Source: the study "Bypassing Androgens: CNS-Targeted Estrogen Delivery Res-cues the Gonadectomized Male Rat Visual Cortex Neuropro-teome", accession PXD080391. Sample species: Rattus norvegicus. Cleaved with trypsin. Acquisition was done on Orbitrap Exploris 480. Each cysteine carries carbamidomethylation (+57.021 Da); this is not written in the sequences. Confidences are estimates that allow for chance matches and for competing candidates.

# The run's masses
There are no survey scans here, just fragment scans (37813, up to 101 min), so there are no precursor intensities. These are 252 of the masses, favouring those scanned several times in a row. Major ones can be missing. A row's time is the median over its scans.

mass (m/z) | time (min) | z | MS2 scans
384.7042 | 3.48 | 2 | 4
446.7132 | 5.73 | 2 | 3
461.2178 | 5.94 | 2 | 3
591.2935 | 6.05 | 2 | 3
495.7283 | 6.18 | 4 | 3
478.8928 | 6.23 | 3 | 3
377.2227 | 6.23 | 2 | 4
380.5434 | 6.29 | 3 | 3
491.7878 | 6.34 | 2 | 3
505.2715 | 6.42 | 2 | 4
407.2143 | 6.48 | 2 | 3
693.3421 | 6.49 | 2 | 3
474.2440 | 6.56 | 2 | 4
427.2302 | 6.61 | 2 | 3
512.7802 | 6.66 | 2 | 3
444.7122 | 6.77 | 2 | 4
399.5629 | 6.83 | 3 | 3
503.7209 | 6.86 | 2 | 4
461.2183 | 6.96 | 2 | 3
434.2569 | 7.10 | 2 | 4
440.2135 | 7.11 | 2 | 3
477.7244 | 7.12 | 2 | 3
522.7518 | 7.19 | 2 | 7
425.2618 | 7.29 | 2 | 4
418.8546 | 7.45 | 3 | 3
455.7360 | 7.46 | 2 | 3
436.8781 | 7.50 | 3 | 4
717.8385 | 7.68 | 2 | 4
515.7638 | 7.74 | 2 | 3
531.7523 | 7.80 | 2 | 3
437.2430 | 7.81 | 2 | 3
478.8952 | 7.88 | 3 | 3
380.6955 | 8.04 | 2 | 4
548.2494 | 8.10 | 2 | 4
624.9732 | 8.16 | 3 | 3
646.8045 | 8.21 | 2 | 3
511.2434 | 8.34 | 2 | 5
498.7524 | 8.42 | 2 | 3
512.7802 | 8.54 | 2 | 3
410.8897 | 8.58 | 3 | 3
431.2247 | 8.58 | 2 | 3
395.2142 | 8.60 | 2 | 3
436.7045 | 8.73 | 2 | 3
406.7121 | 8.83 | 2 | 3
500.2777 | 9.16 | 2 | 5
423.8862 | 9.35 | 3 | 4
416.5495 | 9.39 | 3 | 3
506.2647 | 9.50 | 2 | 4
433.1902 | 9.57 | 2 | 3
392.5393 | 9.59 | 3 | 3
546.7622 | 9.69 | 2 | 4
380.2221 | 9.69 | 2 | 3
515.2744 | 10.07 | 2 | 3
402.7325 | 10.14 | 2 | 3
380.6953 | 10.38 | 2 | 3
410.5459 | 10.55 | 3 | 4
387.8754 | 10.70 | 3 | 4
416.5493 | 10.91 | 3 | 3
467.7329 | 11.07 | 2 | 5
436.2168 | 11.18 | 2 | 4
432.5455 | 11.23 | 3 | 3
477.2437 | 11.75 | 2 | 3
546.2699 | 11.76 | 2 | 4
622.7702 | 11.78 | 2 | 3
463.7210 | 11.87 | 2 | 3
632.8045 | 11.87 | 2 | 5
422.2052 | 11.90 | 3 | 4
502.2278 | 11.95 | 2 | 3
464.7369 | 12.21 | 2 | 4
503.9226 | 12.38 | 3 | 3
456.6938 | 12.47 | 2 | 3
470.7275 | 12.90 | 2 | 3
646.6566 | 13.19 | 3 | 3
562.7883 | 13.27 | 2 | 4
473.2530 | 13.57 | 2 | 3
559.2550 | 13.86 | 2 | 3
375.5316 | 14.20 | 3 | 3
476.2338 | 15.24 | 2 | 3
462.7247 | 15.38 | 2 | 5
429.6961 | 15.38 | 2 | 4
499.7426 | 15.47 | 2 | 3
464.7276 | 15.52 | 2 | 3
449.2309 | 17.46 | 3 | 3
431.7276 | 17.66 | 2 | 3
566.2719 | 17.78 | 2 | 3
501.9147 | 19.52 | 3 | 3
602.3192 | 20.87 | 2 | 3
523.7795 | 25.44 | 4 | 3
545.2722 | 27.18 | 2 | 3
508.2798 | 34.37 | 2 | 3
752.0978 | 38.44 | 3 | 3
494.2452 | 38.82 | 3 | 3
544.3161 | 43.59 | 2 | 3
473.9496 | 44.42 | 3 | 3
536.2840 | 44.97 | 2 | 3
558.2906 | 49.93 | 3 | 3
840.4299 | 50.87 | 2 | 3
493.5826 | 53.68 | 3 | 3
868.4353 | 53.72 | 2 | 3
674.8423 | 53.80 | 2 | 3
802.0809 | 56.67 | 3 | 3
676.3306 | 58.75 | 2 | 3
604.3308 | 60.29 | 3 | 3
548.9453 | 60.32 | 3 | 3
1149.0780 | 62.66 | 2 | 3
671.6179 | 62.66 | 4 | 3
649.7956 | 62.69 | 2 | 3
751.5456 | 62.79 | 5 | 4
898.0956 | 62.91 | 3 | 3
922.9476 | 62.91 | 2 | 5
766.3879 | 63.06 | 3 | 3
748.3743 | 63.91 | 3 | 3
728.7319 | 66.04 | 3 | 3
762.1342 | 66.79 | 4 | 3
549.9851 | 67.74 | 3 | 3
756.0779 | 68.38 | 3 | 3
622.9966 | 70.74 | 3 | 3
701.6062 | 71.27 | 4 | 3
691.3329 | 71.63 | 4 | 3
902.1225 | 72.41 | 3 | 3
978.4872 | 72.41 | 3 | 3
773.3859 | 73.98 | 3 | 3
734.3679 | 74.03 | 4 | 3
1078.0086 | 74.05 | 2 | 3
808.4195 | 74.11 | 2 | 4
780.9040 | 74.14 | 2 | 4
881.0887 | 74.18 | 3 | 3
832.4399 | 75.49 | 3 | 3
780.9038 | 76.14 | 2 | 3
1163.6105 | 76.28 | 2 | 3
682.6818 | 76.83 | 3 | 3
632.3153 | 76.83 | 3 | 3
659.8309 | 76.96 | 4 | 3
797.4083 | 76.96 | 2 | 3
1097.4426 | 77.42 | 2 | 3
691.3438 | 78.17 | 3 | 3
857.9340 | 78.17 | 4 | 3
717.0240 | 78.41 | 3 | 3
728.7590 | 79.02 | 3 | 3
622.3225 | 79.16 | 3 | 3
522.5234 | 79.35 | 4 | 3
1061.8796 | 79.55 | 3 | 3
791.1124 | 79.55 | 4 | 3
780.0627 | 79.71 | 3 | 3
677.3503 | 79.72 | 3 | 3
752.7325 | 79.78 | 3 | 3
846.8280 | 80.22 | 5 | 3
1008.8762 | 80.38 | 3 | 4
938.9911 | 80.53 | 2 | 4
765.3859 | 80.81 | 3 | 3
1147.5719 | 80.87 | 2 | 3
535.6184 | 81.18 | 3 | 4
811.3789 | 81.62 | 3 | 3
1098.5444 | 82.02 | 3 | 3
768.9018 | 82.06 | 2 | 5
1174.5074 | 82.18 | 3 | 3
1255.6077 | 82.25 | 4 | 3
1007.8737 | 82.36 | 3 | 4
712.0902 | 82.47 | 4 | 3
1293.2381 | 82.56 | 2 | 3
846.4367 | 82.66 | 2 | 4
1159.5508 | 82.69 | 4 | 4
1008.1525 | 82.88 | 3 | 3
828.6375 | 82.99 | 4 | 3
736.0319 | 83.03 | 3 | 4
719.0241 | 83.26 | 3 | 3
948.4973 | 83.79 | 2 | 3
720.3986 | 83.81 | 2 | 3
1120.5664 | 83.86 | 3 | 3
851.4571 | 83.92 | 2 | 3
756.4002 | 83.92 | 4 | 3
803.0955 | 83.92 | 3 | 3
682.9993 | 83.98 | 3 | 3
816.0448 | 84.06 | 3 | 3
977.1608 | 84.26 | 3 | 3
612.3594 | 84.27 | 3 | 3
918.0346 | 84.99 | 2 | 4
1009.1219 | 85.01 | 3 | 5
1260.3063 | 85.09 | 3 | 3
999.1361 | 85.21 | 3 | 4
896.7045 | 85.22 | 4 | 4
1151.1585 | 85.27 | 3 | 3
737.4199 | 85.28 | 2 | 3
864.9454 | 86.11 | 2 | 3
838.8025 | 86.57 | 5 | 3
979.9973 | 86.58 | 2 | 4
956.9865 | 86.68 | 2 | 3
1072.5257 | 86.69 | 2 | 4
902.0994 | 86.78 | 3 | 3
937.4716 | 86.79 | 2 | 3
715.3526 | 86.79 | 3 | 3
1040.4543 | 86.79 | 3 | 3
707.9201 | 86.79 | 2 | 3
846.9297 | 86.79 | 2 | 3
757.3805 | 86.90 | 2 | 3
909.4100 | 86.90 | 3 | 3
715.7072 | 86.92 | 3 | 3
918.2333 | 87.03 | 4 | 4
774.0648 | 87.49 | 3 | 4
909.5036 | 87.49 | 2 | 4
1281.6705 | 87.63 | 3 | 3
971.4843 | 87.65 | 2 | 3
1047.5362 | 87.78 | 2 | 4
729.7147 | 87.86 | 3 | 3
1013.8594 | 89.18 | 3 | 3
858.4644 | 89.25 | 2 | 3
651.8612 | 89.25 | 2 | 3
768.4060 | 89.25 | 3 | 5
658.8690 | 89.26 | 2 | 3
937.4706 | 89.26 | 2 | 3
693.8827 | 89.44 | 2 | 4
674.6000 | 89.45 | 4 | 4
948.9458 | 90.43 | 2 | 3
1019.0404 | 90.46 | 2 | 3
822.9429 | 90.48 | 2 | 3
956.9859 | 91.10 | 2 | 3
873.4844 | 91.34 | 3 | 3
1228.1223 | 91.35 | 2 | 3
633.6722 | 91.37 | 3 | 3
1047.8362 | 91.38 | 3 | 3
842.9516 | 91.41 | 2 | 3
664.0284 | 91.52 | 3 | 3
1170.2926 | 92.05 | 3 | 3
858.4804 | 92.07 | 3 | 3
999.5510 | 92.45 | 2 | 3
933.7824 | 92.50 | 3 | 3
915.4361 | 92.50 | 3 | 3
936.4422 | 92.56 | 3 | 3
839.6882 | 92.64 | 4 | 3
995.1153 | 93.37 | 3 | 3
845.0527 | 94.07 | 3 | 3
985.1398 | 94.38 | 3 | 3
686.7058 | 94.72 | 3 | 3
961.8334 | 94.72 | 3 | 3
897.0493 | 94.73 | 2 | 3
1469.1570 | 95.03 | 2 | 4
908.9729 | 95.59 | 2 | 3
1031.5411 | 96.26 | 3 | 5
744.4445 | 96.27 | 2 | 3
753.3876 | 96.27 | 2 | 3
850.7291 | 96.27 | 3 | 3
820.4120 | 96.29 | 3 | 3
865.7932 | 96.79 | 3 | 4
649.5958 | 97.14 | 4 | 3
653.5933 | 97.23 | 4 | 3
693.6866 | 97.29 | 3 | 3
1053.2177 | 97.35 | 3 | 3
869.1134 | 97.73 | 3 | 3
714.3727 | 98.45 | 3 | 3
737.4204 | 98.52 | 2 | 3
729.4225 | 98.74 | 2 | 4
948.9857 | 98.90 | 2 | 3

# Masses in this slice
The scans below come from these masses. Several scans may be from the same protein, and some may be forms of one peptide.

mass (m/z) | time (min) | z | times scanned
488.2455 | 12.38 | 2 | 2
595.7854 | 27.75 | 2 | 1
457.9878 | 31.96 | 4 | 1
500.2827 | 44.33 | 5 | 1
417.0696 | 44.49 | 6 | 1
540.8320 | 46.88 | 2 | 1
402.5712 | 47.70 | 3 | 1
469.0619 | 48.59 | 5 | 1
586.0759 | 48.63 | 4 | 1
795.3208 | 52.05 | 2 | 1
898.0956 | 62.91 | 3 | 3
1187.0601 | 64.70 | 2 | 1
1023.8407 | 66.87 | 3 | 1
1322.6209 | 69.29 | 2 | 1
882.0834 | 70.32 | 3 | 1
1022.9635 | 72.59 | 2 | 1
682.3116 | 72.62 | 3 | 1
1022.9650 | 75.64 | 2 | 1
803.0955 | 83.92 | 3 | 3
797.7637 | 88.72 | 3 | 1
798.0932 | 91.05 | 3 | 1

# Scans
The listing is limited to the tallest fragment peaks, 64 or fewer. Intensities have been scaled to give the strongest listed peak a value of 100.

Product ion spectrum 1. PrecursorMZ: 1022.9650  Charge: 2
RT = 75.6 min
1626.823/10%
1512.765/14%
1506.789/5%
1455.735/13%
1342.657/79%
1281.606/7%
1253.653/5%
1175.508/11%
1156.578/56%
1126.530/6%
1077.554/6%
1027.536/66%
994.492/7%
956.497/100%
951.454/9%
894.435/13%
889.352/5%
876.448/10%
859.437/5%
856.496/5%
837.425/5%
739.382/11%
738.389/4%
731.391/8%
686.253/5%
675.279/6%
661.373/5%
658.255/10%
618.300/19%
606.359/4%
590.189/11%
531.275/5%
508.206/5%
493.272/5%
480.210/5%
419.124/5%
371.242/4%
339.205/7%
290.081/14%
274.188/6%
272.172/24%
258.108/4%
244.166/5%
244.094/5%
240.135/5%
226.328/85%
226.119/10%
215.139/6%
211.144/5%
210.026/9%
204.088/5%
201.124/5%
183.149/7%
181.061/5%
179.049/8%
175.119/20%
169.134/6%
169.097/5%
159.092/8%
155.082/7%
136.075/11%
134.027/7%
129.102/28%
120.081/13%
Candidate peptides:
- CQ(deam)ENGLWEAPQISCVPR [99%]
Fragment ions:
159.092  Imm-W
169.097  internal AP
175.119  y1
201.124  internal IS
226.119  internal PQ
244.094  internal EN
272.172  y2
290.081  b2
339.205  internal PQI
371.242  y3
419.124  b3
531.275  y4
590.189  b5
618.300  y5
686.253  b6-NH3
731.391  y6
859.437  y7
889.352  b7
956.497  y8
1027.536  y9
1156.578  y10
1342.657  y11
1455.735  y12
1512.765  y13
1626.823  y14

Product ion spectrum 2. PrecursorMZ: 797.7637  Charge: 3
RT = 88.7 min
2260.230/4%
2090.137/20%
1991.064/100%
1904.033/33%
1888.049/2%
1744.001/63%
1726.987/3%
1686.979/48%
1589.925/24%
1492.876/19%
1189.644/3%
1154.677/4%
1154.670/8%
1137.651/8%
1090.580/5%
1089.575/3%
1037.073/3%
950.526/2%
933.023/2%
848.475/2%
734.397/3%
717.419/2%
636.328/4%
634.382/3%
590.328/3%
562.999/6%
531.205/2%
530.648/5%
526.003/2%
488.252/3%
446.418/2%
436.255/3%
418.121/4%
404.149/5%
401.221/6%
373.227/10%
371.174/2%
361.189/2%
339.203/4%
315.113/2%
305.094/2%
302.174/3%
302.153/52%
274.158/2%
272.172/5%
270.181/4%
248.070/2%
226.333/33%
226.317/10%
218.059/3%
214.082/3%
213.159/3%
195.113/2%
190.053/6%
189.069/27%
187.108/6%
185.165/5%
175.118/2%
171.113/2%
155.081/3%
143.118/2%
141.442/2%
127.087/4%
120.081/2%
Candidate peptides:
- MGLVSCGPPPQLPLAQIFGRPR [99%]
Fragment ions:
120.081  Imm-F
127.087  internal GP-CO
143.118  internal GL-CO
155.081  internal GP
171.113  internal GL
175.118  y1
185.165  internal LV-CO
187.108  internal VS
189.069  b2
195.113  internal PP
213.159  internal LV
218.059  internal CG
248.070  internal SC
270.181  internal GLV
272.172  y2
274.158  a3
302.153  b3
315.113  internal CGP
339.203  internal PQL
373.227  y6^2
401.221  b4
436.255  internal PPQL
488.252  b5
634.382  y11^2
1137.651  y10-NH3
1154.677  y10
1492.876  y13
1589.925  y14
1686.979  y15
1726.987  y16-NH3
1744.001  y16
1904.033  y17
1991.064  y18
2090.137  y19
2260.230  y21

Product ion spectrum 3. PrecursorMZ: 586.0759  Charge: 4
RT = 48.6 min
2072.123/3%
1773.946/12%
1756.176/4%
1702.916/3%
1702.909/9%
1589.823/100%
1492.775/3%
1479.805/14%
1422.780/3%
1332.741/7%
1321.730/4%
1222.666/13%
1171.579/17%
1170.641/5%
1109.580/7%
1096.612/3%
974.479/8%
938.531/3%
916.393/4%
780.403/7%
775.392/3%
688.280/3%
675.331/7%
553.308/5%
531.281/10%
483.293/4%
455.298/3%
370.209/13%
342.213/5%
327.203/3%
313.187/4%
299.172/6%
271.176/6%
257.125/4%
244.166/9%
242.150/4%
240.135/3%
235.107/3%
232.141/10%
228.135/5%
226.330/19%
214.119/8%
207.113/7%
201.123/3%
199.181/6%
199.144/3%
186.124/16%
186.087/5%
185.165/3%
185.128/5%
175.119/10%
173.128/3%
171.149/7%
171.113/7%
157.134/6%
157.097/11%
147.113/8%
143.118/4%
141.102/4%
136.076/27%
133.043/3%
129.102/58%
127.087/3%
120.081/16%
Candidate peptides:
- GVLGGALAIPCHVHHLRPPPSR [99%]
Fragment ions:
129.102  a2
133.043  Imm-C(cam)
157.097  b2
175.119  y1
186.087  internal GGA
228.135  internal LGG
242.150  internal GAL
299.172  internal LGGA
313.187  internal GALA
327.203  b4
553.308  y5
1096.612  y9
1332.741  y11
1492.775  y12
1589.823  y13
1702.909  y14
1773.946  y15
2072.123  y19
Probably co-isolated: FKDPNCVGTVLASRPHTLDGR/4 at m/z 585.80, with y2 232.141, y10 1109.580, y11 1222.666, y12 1321.730, y13 1422.780, y14 1479.805

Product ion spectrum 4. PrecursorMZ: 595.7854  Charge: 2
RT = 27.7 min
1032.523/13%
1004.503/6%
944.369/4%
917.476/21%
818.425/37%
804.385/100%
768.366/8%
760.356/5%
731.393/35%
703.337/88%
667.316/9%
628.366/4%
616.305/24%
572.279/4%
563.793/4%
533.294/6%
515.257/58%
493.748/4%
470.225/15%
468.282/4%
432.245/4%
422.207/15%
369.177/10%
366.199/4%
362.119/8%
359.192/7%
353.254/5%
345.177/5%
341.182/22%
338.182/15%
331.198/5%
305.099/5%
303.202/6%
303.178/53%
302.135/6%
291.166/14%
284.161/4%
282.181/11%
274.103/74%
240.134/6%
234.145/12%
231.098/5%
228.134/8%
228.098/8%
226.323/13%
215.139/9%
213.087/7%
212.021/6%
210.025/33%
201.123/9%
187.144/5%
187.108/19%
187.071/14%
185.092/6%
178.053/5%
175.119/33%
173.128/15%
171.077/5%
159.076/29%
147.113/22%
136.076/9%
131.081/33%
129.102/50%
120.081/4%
Candidate peptides:
- EGSLTSTPDGAR [99%]
Fragment ions:
159.076  a2
173.128  internal SL-CO
175.119  y1
185.092  internal PD-CO
187.071  b2
187.144  internal LT-CO
201.123  internal SL
213.087  internal PD
215.139  internal LT
274.103  b3
303.178  y3
359.192  internal GSLT
369.177  b4-H2O
470.225  b5-H2O
493.748  y10-H2O^2
515.257  y5
616.305  y6
703.337  y7
804.385  y8
917.476  y9
1004.503  y10

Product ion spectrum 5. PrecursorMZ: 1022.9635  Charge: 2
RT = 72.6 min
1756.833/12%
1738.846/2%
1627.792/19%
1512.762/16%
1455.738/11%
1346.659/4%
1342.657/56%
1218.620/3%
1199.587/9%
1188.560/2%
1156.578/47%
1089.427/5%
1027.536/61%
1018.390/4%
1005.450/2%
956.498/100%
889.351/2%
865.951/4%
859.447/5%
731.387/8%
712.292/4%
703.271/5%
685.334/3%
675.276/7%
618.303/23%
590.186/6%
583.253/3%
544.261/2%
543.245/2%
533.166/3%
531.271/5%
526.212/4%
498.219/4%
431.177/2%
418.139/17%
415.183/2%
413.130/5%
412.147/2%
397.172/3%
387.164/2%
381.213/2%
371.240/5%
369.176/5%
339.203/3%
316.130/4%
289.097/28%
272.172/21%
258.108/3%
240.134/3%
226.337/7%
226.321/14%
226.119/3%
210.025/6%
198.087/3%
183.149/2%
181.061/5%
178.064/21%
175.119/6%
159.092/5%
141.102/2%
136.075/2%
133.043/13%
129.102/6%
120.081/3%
The same precursor as scan 1, but 3 min earlier. A modification may sit on another residue here, which would move the fragments between the two sites. Shared peaks include that scan's y6, y7, y8, y9, y10, y11, y12 and y13.
Candidate peptides:
- CQEN(deam)GLWEAPQISCVPR [99%]
Fragment ions:
133.043  a1
159.092  Imm-W
175.119  y1
226.119  internal PQ
258.108  internal QE
272.172  y2
289.097  b2
316.130  internal WE
339.203  internal PQI
371.240  y3
387.164  internal WEA
415.183  internal EN(deam)GL
418.139  b3
531.271  y4
533.166  b4
590.186  b5
618.303  y5
675.276  a6
685.334  internal PQISCV
703.271  b6
731.387  y6
859.447  y7
889.351  b7
956.498  y8
1018.390  b8
1027.536  y9
1089.427  b9
1156.578  y10
1342.657  y11
1455.738  y12
1512.762  y13
1627.792  y14
1756.833  y15

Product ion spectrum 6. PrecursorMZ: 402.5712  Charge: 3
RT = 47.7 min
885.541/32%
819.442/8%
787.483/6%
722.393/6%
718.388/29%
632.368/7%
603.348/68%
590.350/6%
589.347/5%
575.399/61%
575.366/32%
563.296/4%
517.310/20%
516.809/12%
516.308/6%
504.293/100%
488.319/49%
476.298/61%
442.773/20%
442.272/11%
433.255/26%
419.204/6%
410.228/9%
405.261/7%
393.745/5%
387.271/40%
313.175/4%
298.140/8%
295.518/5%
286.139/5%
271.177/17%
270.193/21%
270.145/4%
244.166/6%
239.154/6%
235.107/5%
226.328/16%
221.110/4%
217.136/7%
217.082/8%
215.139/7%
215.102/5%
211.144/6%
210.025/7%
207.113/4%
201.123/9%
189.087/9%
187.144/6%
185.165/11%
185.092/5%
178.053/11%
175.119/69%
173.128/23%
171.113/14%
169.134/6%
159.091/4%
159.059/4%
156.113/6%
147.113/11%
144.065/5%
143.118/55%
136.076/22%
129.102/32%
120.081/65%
Candidate peptides:
- LRYAVDTVLR [99%]
Fragment ions:
136.076  Imm-Y
143.118  internal AV-CO
171.113  internal AV
173.128  internal TV-CO
175.119  y1
189.087  internal DT-CO
201.123  internal TV
207.113  internal YA-CO
215.102  internal VD
217.082  internal DT
235.107  internal YA
270.193  b2
271.177  y2-NH3
286.139  internal AVD
387.271  y3
405.261  a3
433.255  b3
476.298  a4
488.319  y4
504.293  b4
603.348  y5
718.388  b6
819.442  b7

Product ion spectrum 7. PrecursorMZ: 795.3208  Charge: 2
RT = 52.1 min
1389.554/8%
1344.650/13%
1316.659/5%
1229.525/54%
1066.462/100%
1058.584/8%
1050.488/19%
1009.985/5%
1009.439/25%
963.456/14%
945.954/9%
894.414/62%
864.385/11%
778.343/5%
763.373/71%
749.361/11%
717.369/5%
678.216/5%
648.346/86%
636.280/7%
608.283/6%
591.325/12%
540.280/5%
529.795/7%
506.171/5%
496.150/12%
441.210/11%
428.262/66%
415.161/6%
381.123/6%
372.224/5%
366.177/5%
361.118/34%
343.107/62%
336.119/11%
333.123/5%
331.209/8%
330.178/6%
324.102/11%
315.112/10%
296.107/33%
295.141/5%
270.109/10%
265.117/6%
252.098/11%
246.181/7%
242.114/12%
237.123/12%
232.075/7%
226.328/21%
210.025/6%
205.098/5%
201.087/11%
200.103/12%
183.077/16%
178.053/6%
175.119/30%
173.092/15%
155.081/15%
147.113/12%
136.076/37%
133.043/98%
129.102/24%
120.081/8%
Candidate peptides:
- EACYGDMDGYPGVR [99%]
Fragment ions:
133.043  Imm-C(cam)
136.076  Imm-Y
155.081  internal PG
173.092  a2
175.119  y1
183.077  b2-H2O
201.087  b2
232.075  internal AC
296.107  internal CY-CO
324.102  internal CY
331.209  y3
333.123  a3
336.119  internal YGD
343.107  b3-H2O
361.118  b3
381.123  internal CYG
428.262  y4
496.150  internal CYGD
506.171  b4-H2O
591.325  y5
648.346  y6
678.216  b6-H2O
763.373  y7
894.414  y8
1009.439  y9
1066.462  y10
1229.525  y11
1389.554  y12

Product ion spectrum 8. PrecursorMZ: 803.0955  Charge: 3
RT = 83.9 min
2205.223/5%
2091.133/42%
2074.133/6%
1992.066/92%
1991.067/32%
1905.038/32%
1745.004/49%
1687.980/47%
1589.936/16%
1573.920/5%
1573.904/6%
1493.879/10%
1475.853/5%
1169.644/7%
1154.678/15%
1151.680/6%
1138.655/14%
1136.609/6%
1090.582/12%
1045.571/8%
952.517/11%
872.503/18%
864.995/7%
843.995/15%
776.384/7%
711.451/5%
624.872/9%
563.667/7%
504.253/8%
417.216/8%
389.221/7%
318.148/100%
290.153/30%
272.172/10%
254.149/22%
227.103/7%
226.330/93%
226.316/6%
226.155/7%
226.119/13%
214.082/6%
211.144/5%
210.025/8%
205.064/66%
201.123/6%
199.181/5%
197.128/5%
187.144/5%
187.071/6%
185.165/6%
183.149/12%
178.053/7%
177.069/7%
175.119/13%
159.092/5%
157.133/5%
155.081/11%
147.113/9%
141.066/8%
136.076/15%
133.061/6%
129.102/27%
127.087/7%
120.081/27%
Relative to scan 2, the neutral mass is about 16.00 Da heavier. Shared peaks include that scan's y1, y2, y10, y14 and y18. Moved by the same mass: scan 2's b2 to 205.064, b3 to 318.148, b4 to 417.216, b5 to 504.253.
Candidate peptides:
- M(ox)GLVSCGPPPQLPLAQIFGRPR [90%]
Fragment ions:
120.081  Imm-F
141.066  b2-CH4SO
175.119  y1
177.069  a2
205.064  b2
254.149  b3-CH4SO
272.172  y2
290.153  a3
318.148  b3
389.221  a4
417.216  b4
504.253  b5
843.995  y15^2
872.503  y16^2
952.517  y17^2
1045.571  y19^2
1154.678  y10
1475.853  y13-NH3
1589.936  y14
1991.067  y18

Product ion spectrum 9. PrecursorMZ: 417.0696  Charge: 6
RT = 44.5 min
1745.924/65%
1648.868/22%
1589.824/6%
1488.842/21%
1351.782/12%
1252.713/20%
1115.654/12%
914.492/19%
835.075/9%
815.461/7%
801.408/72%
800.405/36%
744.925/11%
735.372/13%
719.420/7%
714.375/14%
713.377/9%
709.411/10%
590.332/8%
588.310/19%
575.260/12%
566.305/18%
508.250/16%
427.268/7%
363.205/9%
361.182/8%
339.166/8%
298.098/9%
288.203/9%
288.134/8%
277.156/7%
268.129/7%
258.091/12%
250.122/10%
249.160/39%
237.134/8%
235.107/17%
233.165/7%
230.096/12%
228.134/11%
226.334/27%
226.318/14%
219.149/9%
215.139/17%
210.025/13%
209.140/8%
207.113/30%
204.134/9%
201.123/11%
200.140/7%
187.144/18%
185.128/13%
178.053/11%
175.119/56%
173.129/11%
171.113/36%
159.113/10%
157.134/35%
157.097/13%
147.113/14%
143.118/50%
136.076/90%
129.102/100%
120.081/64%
Compared with scan 3, the neutral mass is about 156.10 Da heavier. Shared peaks include scan 3's b2 and y1. Moved by the same mass: scan 3's y5 to 709.411 (y6 here), y9 to 1252.713 (y10 here), y11 to 1488.842 (y12 here), y12 to 1648.868 (y13 here), y13 to 1745.924 (y14 here).
Candidate peptides:
- GVLGGALAIPCHVHHLRPPPSRR [90%]
Fragment ions:
129.102  a2
157.097  b2
175.119  y1
228.134  internal LGG
709.411  y6
744.925  y12^2
1115.654  y9
1252.713  y10
1351.782  y11
1488.842  y12
1648.868  y13
1745.924  y14

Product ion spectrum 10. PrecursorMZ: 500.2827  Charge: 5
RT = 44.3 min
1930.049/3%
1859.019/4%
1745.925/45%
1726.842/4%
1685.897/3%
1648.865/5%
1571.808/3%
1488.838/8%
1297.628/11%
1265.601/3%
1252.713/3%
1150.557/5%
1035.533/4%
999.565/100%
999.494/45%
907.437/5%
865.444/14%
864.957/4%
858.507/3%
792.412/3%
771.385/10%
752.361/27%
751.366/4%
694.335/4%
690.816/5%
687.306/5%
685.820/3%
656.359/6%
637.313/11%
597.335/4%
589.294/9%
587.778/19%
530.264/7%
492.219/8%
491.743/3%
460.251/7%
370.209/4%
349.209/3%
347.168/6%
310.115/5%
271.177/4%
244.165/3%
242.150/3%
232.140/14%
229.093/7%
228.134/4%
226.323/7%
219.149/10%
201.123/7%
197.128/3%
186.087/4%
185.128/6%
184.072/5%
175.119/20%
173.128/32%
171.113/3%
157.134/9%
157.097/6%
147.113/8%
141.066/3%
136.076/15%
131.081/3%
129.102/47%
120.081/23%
Same neutral mass as scan 9, in a different charge state and at about the same time. Shared peaks include scan 9's b2, y1, y10, y12, y13 and y14.
Candidate peptides:
- GVLGGALAIPCHVHHLRPPPSRR [90%]
Fragment ions:
129.102  a2
157.097  b2
175.119  y1
186.087  internal GGA
228.134  internal LGG
242.150  internal GAL
864.957  y14-NH3^2
1252.713  y10
1488.838  y12
1648.865  y13
1745.925  y14
1859.019  y15
1930.049  y16

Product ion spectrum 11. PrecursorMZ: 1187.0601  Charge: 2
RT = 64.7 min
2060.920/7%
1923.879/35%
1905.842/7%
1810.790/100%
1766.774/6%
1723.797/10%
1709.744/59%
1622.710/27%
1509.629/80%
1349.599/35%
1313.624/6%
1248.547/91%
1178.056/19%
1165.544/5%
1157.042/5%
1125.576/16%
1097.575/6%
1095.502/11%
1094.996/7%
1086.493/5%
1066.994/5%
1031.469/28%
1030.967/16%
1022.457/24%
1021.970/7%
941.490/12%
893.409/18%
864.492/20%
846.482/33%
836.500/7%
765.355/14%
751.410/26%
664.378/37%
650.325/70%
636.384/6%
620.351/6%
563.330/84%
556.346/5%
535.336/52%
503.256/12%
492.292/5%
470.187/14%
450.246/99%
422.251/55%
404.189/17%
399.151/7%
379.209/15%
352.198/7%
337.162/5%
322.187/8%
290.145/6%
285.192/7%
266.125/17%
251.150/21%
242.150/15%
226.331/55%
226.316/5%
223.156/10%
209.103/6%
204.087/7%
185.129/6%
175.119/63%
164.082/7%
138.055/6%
Candidate peptides:
- ALGAHLTSICTPEEQDFVNDR [99%]
Fragment ions:
175.119  y1
185.129  b2
209.103  internal AH
223.156  internal HL-CO
242.150  b3
251.150  internal HL
266.125  internal GAH
290.145  y2
322.187  internal AHL
352.198  internal HLT
379.209  internal LGAH
404.189  y3
422.251  a5
450.246  b5
503.256  y4
535.336  a6
563.330  b6
636.384  a7
650.325  y5
664.378  b7
751.410  b8
765.355  y6
836.500  a9
846.482  b9-H2O
864.492  b9
893.409  y7
1021.970  y17-H2O^2
1022.457  y8
1030.967  y17^2
1031.469  y17^2+i
1086.493  y19-NH3^2
1094.996  y19^2
1095.502  y19^2+i
1097.575  a11
1125.576  b11
1178.056  p-H2O^2
1248.547  y10
1349.599  y11
1509.629  y12
1622.710  y13
1709.744  y14
1723.797  b16
1810.790  y15
1923.879  y16
2060.920  y17

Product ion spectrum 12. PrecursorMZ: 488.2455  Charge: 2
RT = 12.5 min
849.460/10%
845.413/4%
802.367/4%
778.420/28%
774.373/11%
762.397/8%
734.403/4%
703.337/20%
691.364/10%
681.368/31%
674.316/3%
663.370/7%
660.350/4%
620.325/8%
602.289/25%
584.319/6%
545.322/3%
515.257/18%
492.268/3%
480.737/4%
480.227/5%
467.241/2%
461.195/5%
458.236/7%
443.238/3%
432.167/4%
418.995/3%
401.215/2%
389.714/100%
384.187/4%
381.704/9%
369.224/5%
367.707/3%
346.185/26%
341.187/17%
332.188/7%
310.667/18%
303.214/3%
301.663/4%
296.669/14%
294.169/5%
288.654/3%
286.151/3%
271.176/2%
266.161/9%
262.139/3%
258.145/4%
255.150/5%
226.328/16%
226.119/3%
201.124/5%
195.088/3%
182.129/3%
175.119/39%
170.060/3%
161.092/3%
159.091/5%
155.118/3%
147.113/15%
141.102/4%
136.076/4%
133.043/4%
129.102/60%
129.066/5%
Candidate peptides:
- CRDGLAQR [65%]
Fragment ions:
133.043  a1
175.119  y1
286.151  y2-NH3
432.167  b3

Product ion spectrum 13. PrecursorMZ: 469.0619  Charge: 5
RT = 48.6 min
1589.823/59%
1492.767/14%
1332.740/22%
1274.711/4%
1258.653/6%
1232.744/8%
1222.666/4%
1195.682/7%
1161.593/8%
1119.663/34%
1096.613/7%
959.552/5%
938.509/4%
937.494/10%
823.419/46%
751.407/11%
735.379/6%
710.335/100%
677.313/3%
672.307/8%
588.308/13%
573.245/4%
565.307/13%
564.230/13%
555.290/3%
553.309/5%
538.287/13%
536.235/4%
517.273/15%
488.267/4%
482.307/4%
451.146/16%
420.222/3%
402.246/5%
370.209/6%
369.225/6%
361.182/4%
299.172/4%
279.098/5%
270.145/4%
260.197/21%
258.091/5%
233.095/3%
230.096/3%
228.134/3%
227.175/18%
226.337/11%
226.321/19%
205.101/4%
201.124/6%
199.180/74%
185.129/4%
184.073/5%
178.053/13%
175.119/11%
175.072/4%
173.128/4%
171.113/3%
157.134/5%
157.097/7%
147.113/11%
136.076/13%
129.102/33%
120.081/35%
The same neutral mass as scan 3, at another charge and at about the same time. The peaks in common include that scan's b2, y1, y5, y9, y11, y12 and y13.
Candidate peptides:
- GVLGGALAIPCHVHHLRPPPSR [90%]
Fragment ions:
129.102  a2
157.097  b2
175.119  y1
228.134  internal LGG
299.172  internal LGGA
553.309  y5
959.552  y8
1096.613  y9
1195.682  y10
1332.740  y11
1492.767  y12
1589.823  y13
Probably co-isolated: SSLPRPSSILPPR/3 at m/z 469.61, with b2 175.072, y3 369.225, y4 482.307, y10 1119.663, y11 1232.744

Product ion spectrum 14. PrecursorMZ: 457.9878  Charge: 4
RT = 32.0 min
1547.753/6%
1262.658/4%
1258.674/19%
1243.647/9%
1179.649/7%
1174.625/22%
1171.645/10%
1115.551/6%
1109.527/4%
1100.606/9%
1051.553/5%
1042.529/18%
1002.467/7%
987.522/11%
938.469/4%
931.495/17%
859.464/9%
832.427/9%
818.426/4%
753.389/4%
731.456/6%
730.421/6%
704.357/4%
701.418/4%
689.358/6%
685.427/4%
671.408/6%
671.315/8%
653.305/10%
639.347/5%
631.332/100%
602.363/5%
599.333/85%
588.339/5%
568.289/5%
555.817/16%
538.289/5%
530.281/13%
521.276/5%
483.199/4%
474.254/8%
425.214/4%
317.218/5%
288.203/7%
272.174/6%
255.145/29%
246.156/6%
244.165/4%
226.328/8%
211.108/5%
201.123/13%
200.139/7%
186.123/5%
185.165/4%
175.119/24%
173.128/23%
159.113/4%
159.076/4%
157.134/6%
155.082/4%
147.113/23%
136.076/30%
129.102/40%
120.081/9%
Candidate peptides:
- EFHSIGVQVEEDKRR [90%]
Fragment ions:
120.081  Imm-F
175.119  y1
483.199  b4-H2O
521.276  y8-H2O^2
530.281  y8^2
653.305  b6-H2O
671.315  b6
832.427  y6
931.495  y7
1042.529  y8-NH3
1109.527  b10-NH3
Probably co-isolated: LSALQEQKGELR/3 at m/z 457.92, with b2 201.123, y2 288.203, y5 602.363, y6 730.421, y7 859.464, y8 987.522, y9 1100.606, y10 1171.645, y11 1258.674

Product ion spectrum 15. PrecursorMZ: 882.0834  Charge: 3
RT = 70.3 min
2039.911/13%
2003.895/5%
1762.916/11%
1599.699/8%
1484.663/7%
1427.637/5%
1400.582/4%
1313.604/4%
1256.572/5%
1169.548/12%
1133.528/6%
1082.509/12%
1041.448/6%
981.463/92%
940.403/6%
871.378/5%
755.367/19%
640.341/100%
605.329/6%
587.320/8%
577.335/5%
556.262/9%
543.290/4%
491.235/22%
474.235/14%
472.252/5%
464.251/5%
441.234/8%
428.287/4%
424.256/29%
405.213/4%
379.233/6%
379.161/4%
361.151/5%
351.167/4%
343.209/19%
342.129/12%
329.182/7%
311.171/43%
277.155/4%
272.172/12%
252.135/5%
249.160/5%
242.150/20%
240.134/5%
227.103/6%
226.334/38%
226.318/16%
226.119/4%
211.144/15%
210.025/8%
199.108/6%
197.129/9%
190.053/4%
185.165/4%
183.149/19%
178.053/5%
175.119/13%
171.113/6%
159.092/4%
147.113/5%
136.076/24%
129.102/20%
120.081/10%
Candidate peptides:
- GAIYSIPITEDGGGGSSTPEDPAEAPR [99%]
Fragment ions:
136.076  Imm-Y
171.113  internal TP-CO
175.119  y1
183.149  internal IP-CO
199.108  internal TP
211.144  internal IP
227.103  internal PE
242.150  b3
249.160  internal IY-CO
272.172  y2
277.155  internal IY
342.129  internal PED
343.209  y3
405.213  b4
441.234  internal PITE
472.252  y4
474.235  b5-H2O
491.235  y9^2
543.290  y5
556.262  internal PITED
577.335  a6
587.320  b6-H2O
605.329  b6
640.341  y6
755.367  y7
981.463  y9
1082.509  y10
1169.548  y11
1256.572  y12
1313.604  y13
1427.637  y15
1484.663  y16
1599.699  y17
2039.911  y21

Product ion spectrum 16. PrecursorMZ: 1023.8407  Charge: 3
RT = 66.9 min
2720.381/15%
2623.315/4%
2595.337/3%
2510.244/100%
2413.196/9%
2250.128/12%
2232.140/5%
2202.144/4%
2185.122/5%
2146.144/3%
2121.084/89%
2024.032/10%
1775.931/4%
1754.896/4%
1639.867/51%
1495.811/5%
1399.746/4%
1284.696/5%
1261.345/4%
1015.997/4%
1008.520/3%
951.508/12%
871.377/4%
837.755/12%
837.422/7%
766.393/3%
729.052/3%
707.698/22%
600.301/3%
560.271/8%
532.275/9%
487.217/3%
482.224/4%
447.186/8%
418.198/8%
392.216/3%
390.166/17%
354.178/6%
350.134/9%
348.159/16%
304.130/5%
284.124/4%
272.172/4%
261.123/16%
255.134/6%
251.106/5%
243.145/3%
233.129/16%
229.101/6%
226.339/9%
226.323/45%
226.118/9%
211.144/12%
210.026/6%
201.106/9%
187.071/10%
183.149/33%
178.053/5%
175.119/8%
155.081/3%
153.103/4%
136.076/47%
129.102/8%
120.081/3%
Candidate peptides:
- EGYPLPYEPPATDGSPGPPPVPAPGPGSGRR [90%]
Fragment ions:
136.076  Imm-Y
155.081  internal PG
175.119  y1
183.149  internal PL-CO
187.071  b2
211.144  internal PL
226.118  internal APG
233.129  internal YP-CO
261.123  internal YP
350.134  b3
390.166  internal PYE
392.216  y8^2
447.186  b4
482.224  internal PPATD
487.217  internal PYEP
532.275  a5
560.271  b5
600.301  internal PLPYE
766.393  y8-NH3
951.508  y10
1495.811  y16
1639.867  y18
1754.896  y19
2024.032  y22
2121.084  y23
2250.128  y24
2413.196  y25
2510.244  y26
2623.315  y27
2720.381  y28

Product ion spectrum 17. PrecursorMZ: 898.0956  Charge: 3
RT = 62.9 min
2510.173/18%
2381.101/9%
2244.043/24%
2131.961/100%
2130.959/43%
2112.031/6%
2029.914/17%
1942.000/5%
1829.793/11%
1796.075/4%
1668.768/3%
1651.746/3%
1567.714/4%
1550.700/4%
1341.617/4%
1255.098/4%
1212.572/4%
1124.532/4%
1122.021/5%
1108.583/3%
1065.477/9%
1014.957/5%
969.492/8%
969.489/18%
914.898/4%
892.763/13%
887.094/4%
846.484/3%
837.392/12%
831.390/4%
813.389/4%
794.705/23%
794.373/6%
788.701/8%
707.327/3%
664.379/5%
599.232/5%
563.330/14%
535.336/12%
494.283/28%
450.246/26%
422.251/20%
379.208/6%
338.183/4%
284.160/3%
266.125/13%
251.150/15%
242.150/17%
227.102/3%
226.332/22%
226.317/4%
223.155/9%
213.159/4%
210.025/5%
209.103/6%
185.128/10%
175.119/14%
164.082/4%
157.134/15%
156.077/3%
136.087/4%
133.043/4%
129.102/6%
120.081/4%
Relative to scan 11, the neutral mass is about 319.16 Da heavier. Shared peaks include scan 11's b2, b3, b5, b6, b7 and y1. Shifted by that mass: that scan's y5 to 969.489 (y7 here), y7 to 1212.572 (y9 here), y8 to 1341.617 (y10 here), y10 to 1567.714 (y12 here), y11 to 1668.768 (y13 here).
Candidate peptides:
- ALGAHLTSICTPEEQDFVNDRYR [99%]
Fragment ions:
120.081  Imm-F
133.043  Imm-C(cam)
157.134  a2
175.119  y1
185.128  b2
242.150  b3
266.125  internal GAH
338.183  y2
379.208  internal LGAH
422.251  a5
450.246  b5
494.283  y3
535.336  a6
563.330  b6
599.232  internal PEEQD
664.379  b7
846.484  b9-H2O
914.898  y14^2
969.489  y7
1014.957  y16^2
1065.477  y17^2
1122.021  y18^2
1212.572  y9
1341.617  y10
1550.700  y12-NH3
1567.714  y12
1651.746  y13-NH3
1668.768  y13

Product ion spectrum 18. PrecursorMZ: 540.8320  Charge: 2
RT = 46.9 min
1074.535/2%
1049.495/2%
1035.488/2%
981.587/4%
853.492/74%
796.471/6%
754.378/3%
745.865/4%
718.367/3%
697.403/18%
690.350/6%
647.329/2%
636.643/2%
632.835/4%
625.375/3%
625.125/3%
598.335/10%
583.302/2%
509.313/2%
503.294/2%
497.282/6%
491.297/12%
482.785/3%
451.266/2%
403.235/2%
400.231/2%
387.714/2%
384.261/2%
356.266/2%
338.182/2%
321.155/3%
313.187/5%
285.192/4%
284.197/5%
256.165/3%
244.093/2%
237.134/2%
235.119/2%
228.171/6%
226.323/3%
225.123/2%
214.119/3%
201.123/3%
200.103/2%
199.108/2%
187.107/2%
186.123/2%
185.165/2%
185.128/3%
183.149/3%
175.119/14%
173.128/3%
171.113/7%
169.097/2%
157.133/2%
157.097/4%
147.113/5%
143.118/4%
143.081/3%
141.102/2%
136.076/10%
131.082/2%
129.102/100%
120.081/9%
Candidate peptides:
- VKGVVFLYR [99%]
Fragment ions:
120.081  Imm-F
129.102  internal GV-CO
136.076  Imm-Y
157.097  internal GV
175.119  y1
186.123  internal KG
228.171  b2
256.165  internal GVV
285.192  b3
321.155  y2-NH3
338.182  y2
356.266  a4
384.261  b4
403.235  internal GVVF
451.266  y3
482.785  y8-NH3^2
491.297  y8^2
598.335  y4
697.403  y5
796.471  y6
853.492  y7
981.587  y8

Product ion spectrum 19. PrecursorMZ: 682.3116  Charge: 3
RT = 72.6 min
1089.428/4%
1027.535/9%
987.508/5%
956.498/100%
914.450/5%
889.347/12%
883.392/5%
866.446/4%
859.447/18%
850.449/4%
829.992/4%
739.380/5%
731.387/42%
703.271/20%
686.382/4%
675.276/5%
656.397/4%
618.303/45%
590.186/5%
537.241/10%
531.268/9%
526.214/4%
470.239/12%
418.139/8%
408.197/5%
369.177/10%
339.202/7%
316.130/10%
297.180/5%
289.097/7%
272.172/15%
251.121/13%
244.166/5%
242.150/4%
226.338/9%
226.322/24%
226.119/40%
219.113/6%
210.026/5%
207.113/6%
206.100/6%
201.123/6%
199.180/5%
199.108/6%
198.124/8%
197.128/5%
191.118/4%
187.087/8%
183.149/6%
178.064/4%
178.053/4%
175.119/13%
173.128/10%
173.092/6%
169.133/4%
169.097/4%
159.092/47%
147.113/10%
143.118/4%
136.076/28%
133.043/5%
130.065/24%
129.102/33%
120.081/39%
Same neutral mass as scan 5, in a different charge state and at about the same time. Shared peaks include scan 5's y1, y2, y4, y5, y6, y7, y8 and y9.
Candidate peptides:
- CQEN(deam)GLWEAPQISCVPR [95%]
Fragment ions:
133.043  a1
159.092  Imm-W
169.097  internal AP
169.133  internal VP-CO
173.128  internal IS-CO
175.119  y1
197.128  internal VP
198.124  internal PQ-CO
201.123  internal IS
226.119  internal PQ
242.150  internal QI
272.172  y2
289.097  b2
316.130  internal WE
339.202  internal PQI
418.139  b3
470.239  y8-NH3^2
531.268  y4
590.186  b5
618.303  y5
675.276  a6
703.271  b6
731.387  y6
859.447  y7
889.347  b7
956.498  y8
1027.535  y9
1089.428  b9

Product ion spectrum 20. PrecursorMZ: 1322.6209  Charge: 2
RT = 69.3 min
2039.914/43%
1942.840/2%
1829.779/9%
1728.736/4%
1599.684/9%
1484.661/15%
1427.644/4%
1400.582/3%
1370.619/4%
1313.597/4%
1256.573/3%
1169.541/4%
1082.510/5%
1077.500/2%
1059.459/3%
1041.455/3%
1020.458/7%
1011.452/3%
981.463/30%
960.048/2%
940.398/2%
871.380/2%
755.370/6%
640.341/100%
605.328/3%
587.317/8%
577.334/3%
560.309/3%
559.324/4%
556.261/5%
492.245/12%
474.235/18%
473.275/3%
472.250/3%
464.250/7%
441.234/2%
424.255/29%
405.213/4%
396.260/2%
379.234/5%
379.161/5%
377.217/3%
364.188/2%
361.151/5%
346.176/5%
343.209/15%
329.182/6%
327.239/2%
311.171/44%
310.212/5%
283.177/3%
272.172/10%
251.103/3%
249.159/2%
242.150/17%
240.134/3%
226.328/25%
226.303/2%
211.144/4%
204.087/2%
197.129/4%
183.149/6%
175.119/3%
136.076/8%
Same neutral mass as scan 15, at another charge. The peaks in common include scan 15's y10, y11, y12, y13, y15, y16, y17 and y21.
Candidate peptides:
- GAIYSIPITEDGGGGSSTPEDPAEAPR [99%]
Fragment ions:
136.076  Imm-Y
175.119  y1
183.149  internal IP-CO
211.144  internal IP
242.150  b3
251.103  internal YS
272.172  y2
343.209  y3
346.176  internal IYS-H2O
364.188  internal IYS
377.217  a4
405.213  b4
441.234  internal PITE
464.250  a5
472.250  y4
474.235  b5-H2O
492.245  b5
556.261  internal PITED
577.334  a6
587.317  b6-H2O
605.328  b6
640.341  y6
755.370  y7
981.463  y9
1011.452  y21-H2O^2
1020.458  y21^2
1082.510  y10
1169.541  y11
1256.573  y12
1313.597  y13
1370.619  y14
1427.644  y15
1484.661  y16
1599.684  y17
1728.736  y18
1829.779  y19
2039.914  y21

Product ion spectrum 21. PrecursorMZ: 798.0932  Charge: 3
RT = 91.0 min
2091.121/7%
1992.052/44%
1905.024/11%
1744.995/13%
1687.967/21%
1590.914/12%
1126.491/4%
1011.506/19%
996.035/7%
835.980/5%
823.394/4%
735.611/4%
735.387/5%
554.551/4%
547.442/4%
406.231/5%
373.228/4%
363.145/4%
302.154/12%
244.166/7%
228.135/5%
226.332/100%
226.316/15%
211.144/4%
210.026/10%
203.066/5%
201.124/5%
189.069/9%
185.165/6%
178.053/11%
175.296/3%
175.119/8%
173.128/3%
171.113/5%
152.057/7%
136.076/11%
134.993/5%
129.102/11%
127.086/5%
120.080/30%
Candidate peptides:
- MGLVSCGPPPQLPLAQ(deam)IFGRPR [50%]
- MGLVSCGPPPQ(deam)LPLAQIFGRPR [35%]
Fragment ions (first sequence):
120.080  Imm-F
175.119  y1
189.069  b2
302.154  b3
373.228  y6^2
835.980  y15-NH3^2
1590.914  y14
1687.967  y15
1744.995  y16
1905.024  y17
1992.052  y18
2091.121  y19

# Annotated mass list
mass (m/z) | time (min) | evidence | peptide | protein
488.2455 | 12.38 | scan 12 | CRDGLAQR (uncertain) | Bcan, if the peptide is right
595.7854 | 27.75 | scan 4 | EGSLTSTPDGAR | Bcan
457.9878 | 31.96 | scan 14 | EFHSIGVQVEEDKRR | Dlgap3
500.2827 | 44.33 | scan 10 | GVLGGALAIPCHVHHLRPPPSRR | Bcan
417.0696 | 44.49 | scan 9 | GVLGGALAIPCHVHHLRPPPSRR | Bcan
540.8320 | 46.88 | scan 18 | VKGVVFLYR | Bcan
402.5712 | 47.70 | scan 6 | LRYAVDTVLR | Bcan
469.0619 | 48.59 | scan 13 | GVLGGALAIPCHVHHLRPPPSR | Bcan
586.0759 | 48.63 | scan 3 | GVLGGALAIPCHVHHLRPPPSR | Bcan
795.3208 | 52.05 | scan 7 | EACYGDMDGYPGVR | Bcan
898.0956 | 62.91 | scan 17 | ALGAHLTSICTPEEQDFVNDRYR | Bcan
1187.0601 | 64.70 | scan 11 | ALGAHLTSICTPEEQDFVNDR | Bcan
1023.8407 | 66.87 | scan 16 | EGYPLPYEPPATDGSPGPPPVPAPGPGSGRR | Dlgap3
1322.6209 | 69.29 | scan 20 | GAIYSIPITEDGGGGSSTPEDPAEAPR | Bcan
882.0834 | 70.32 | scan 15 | GAIYSIPITEDGGGGSSTPEDPAEAPR | Bcan
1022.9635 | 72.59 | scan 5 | CQEN(deam)GLWEAPQISCVPR | Bcan
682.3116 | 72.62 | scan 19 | CQEN(deam)GLWEAPQISCVPR | Bcan
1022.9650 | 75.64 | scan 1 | CQ(deam)ENGLWEAPQISCVPR | Bcan
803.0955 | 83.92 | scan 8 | M(ox)GLVSCGPPPQLPLAQIFGRPR | Bcan
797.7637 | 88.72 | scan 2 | MGLVSCGPPPQLPLAQIFGRPR | Bcan
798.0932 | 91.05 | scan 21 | MGLVSCGPPPQLPLAQ(deam)IFGRPR (site uncertain) | Bcan

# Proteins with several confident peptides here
- Scans 1, 2, 3, 4, 5, 6, 7, 8, 9, 10, 11, 13, 15, 17, 18, 19, 20 and 21: 11 peptides of Brevican core protein (Bcan, P55068). These scans cover residues 46-68, 153-161, 221-234, 398-424, 527-538, 694-716, 786-817 and 834-850 of its 883 residues. Scan 12 may belong here too.
- Scans 14 and 16: 2 peptides of Disks large-associated protein 3 (Dlgap3, P97838). These scans cover residues 652-666 and 739-769 of its 977 residues.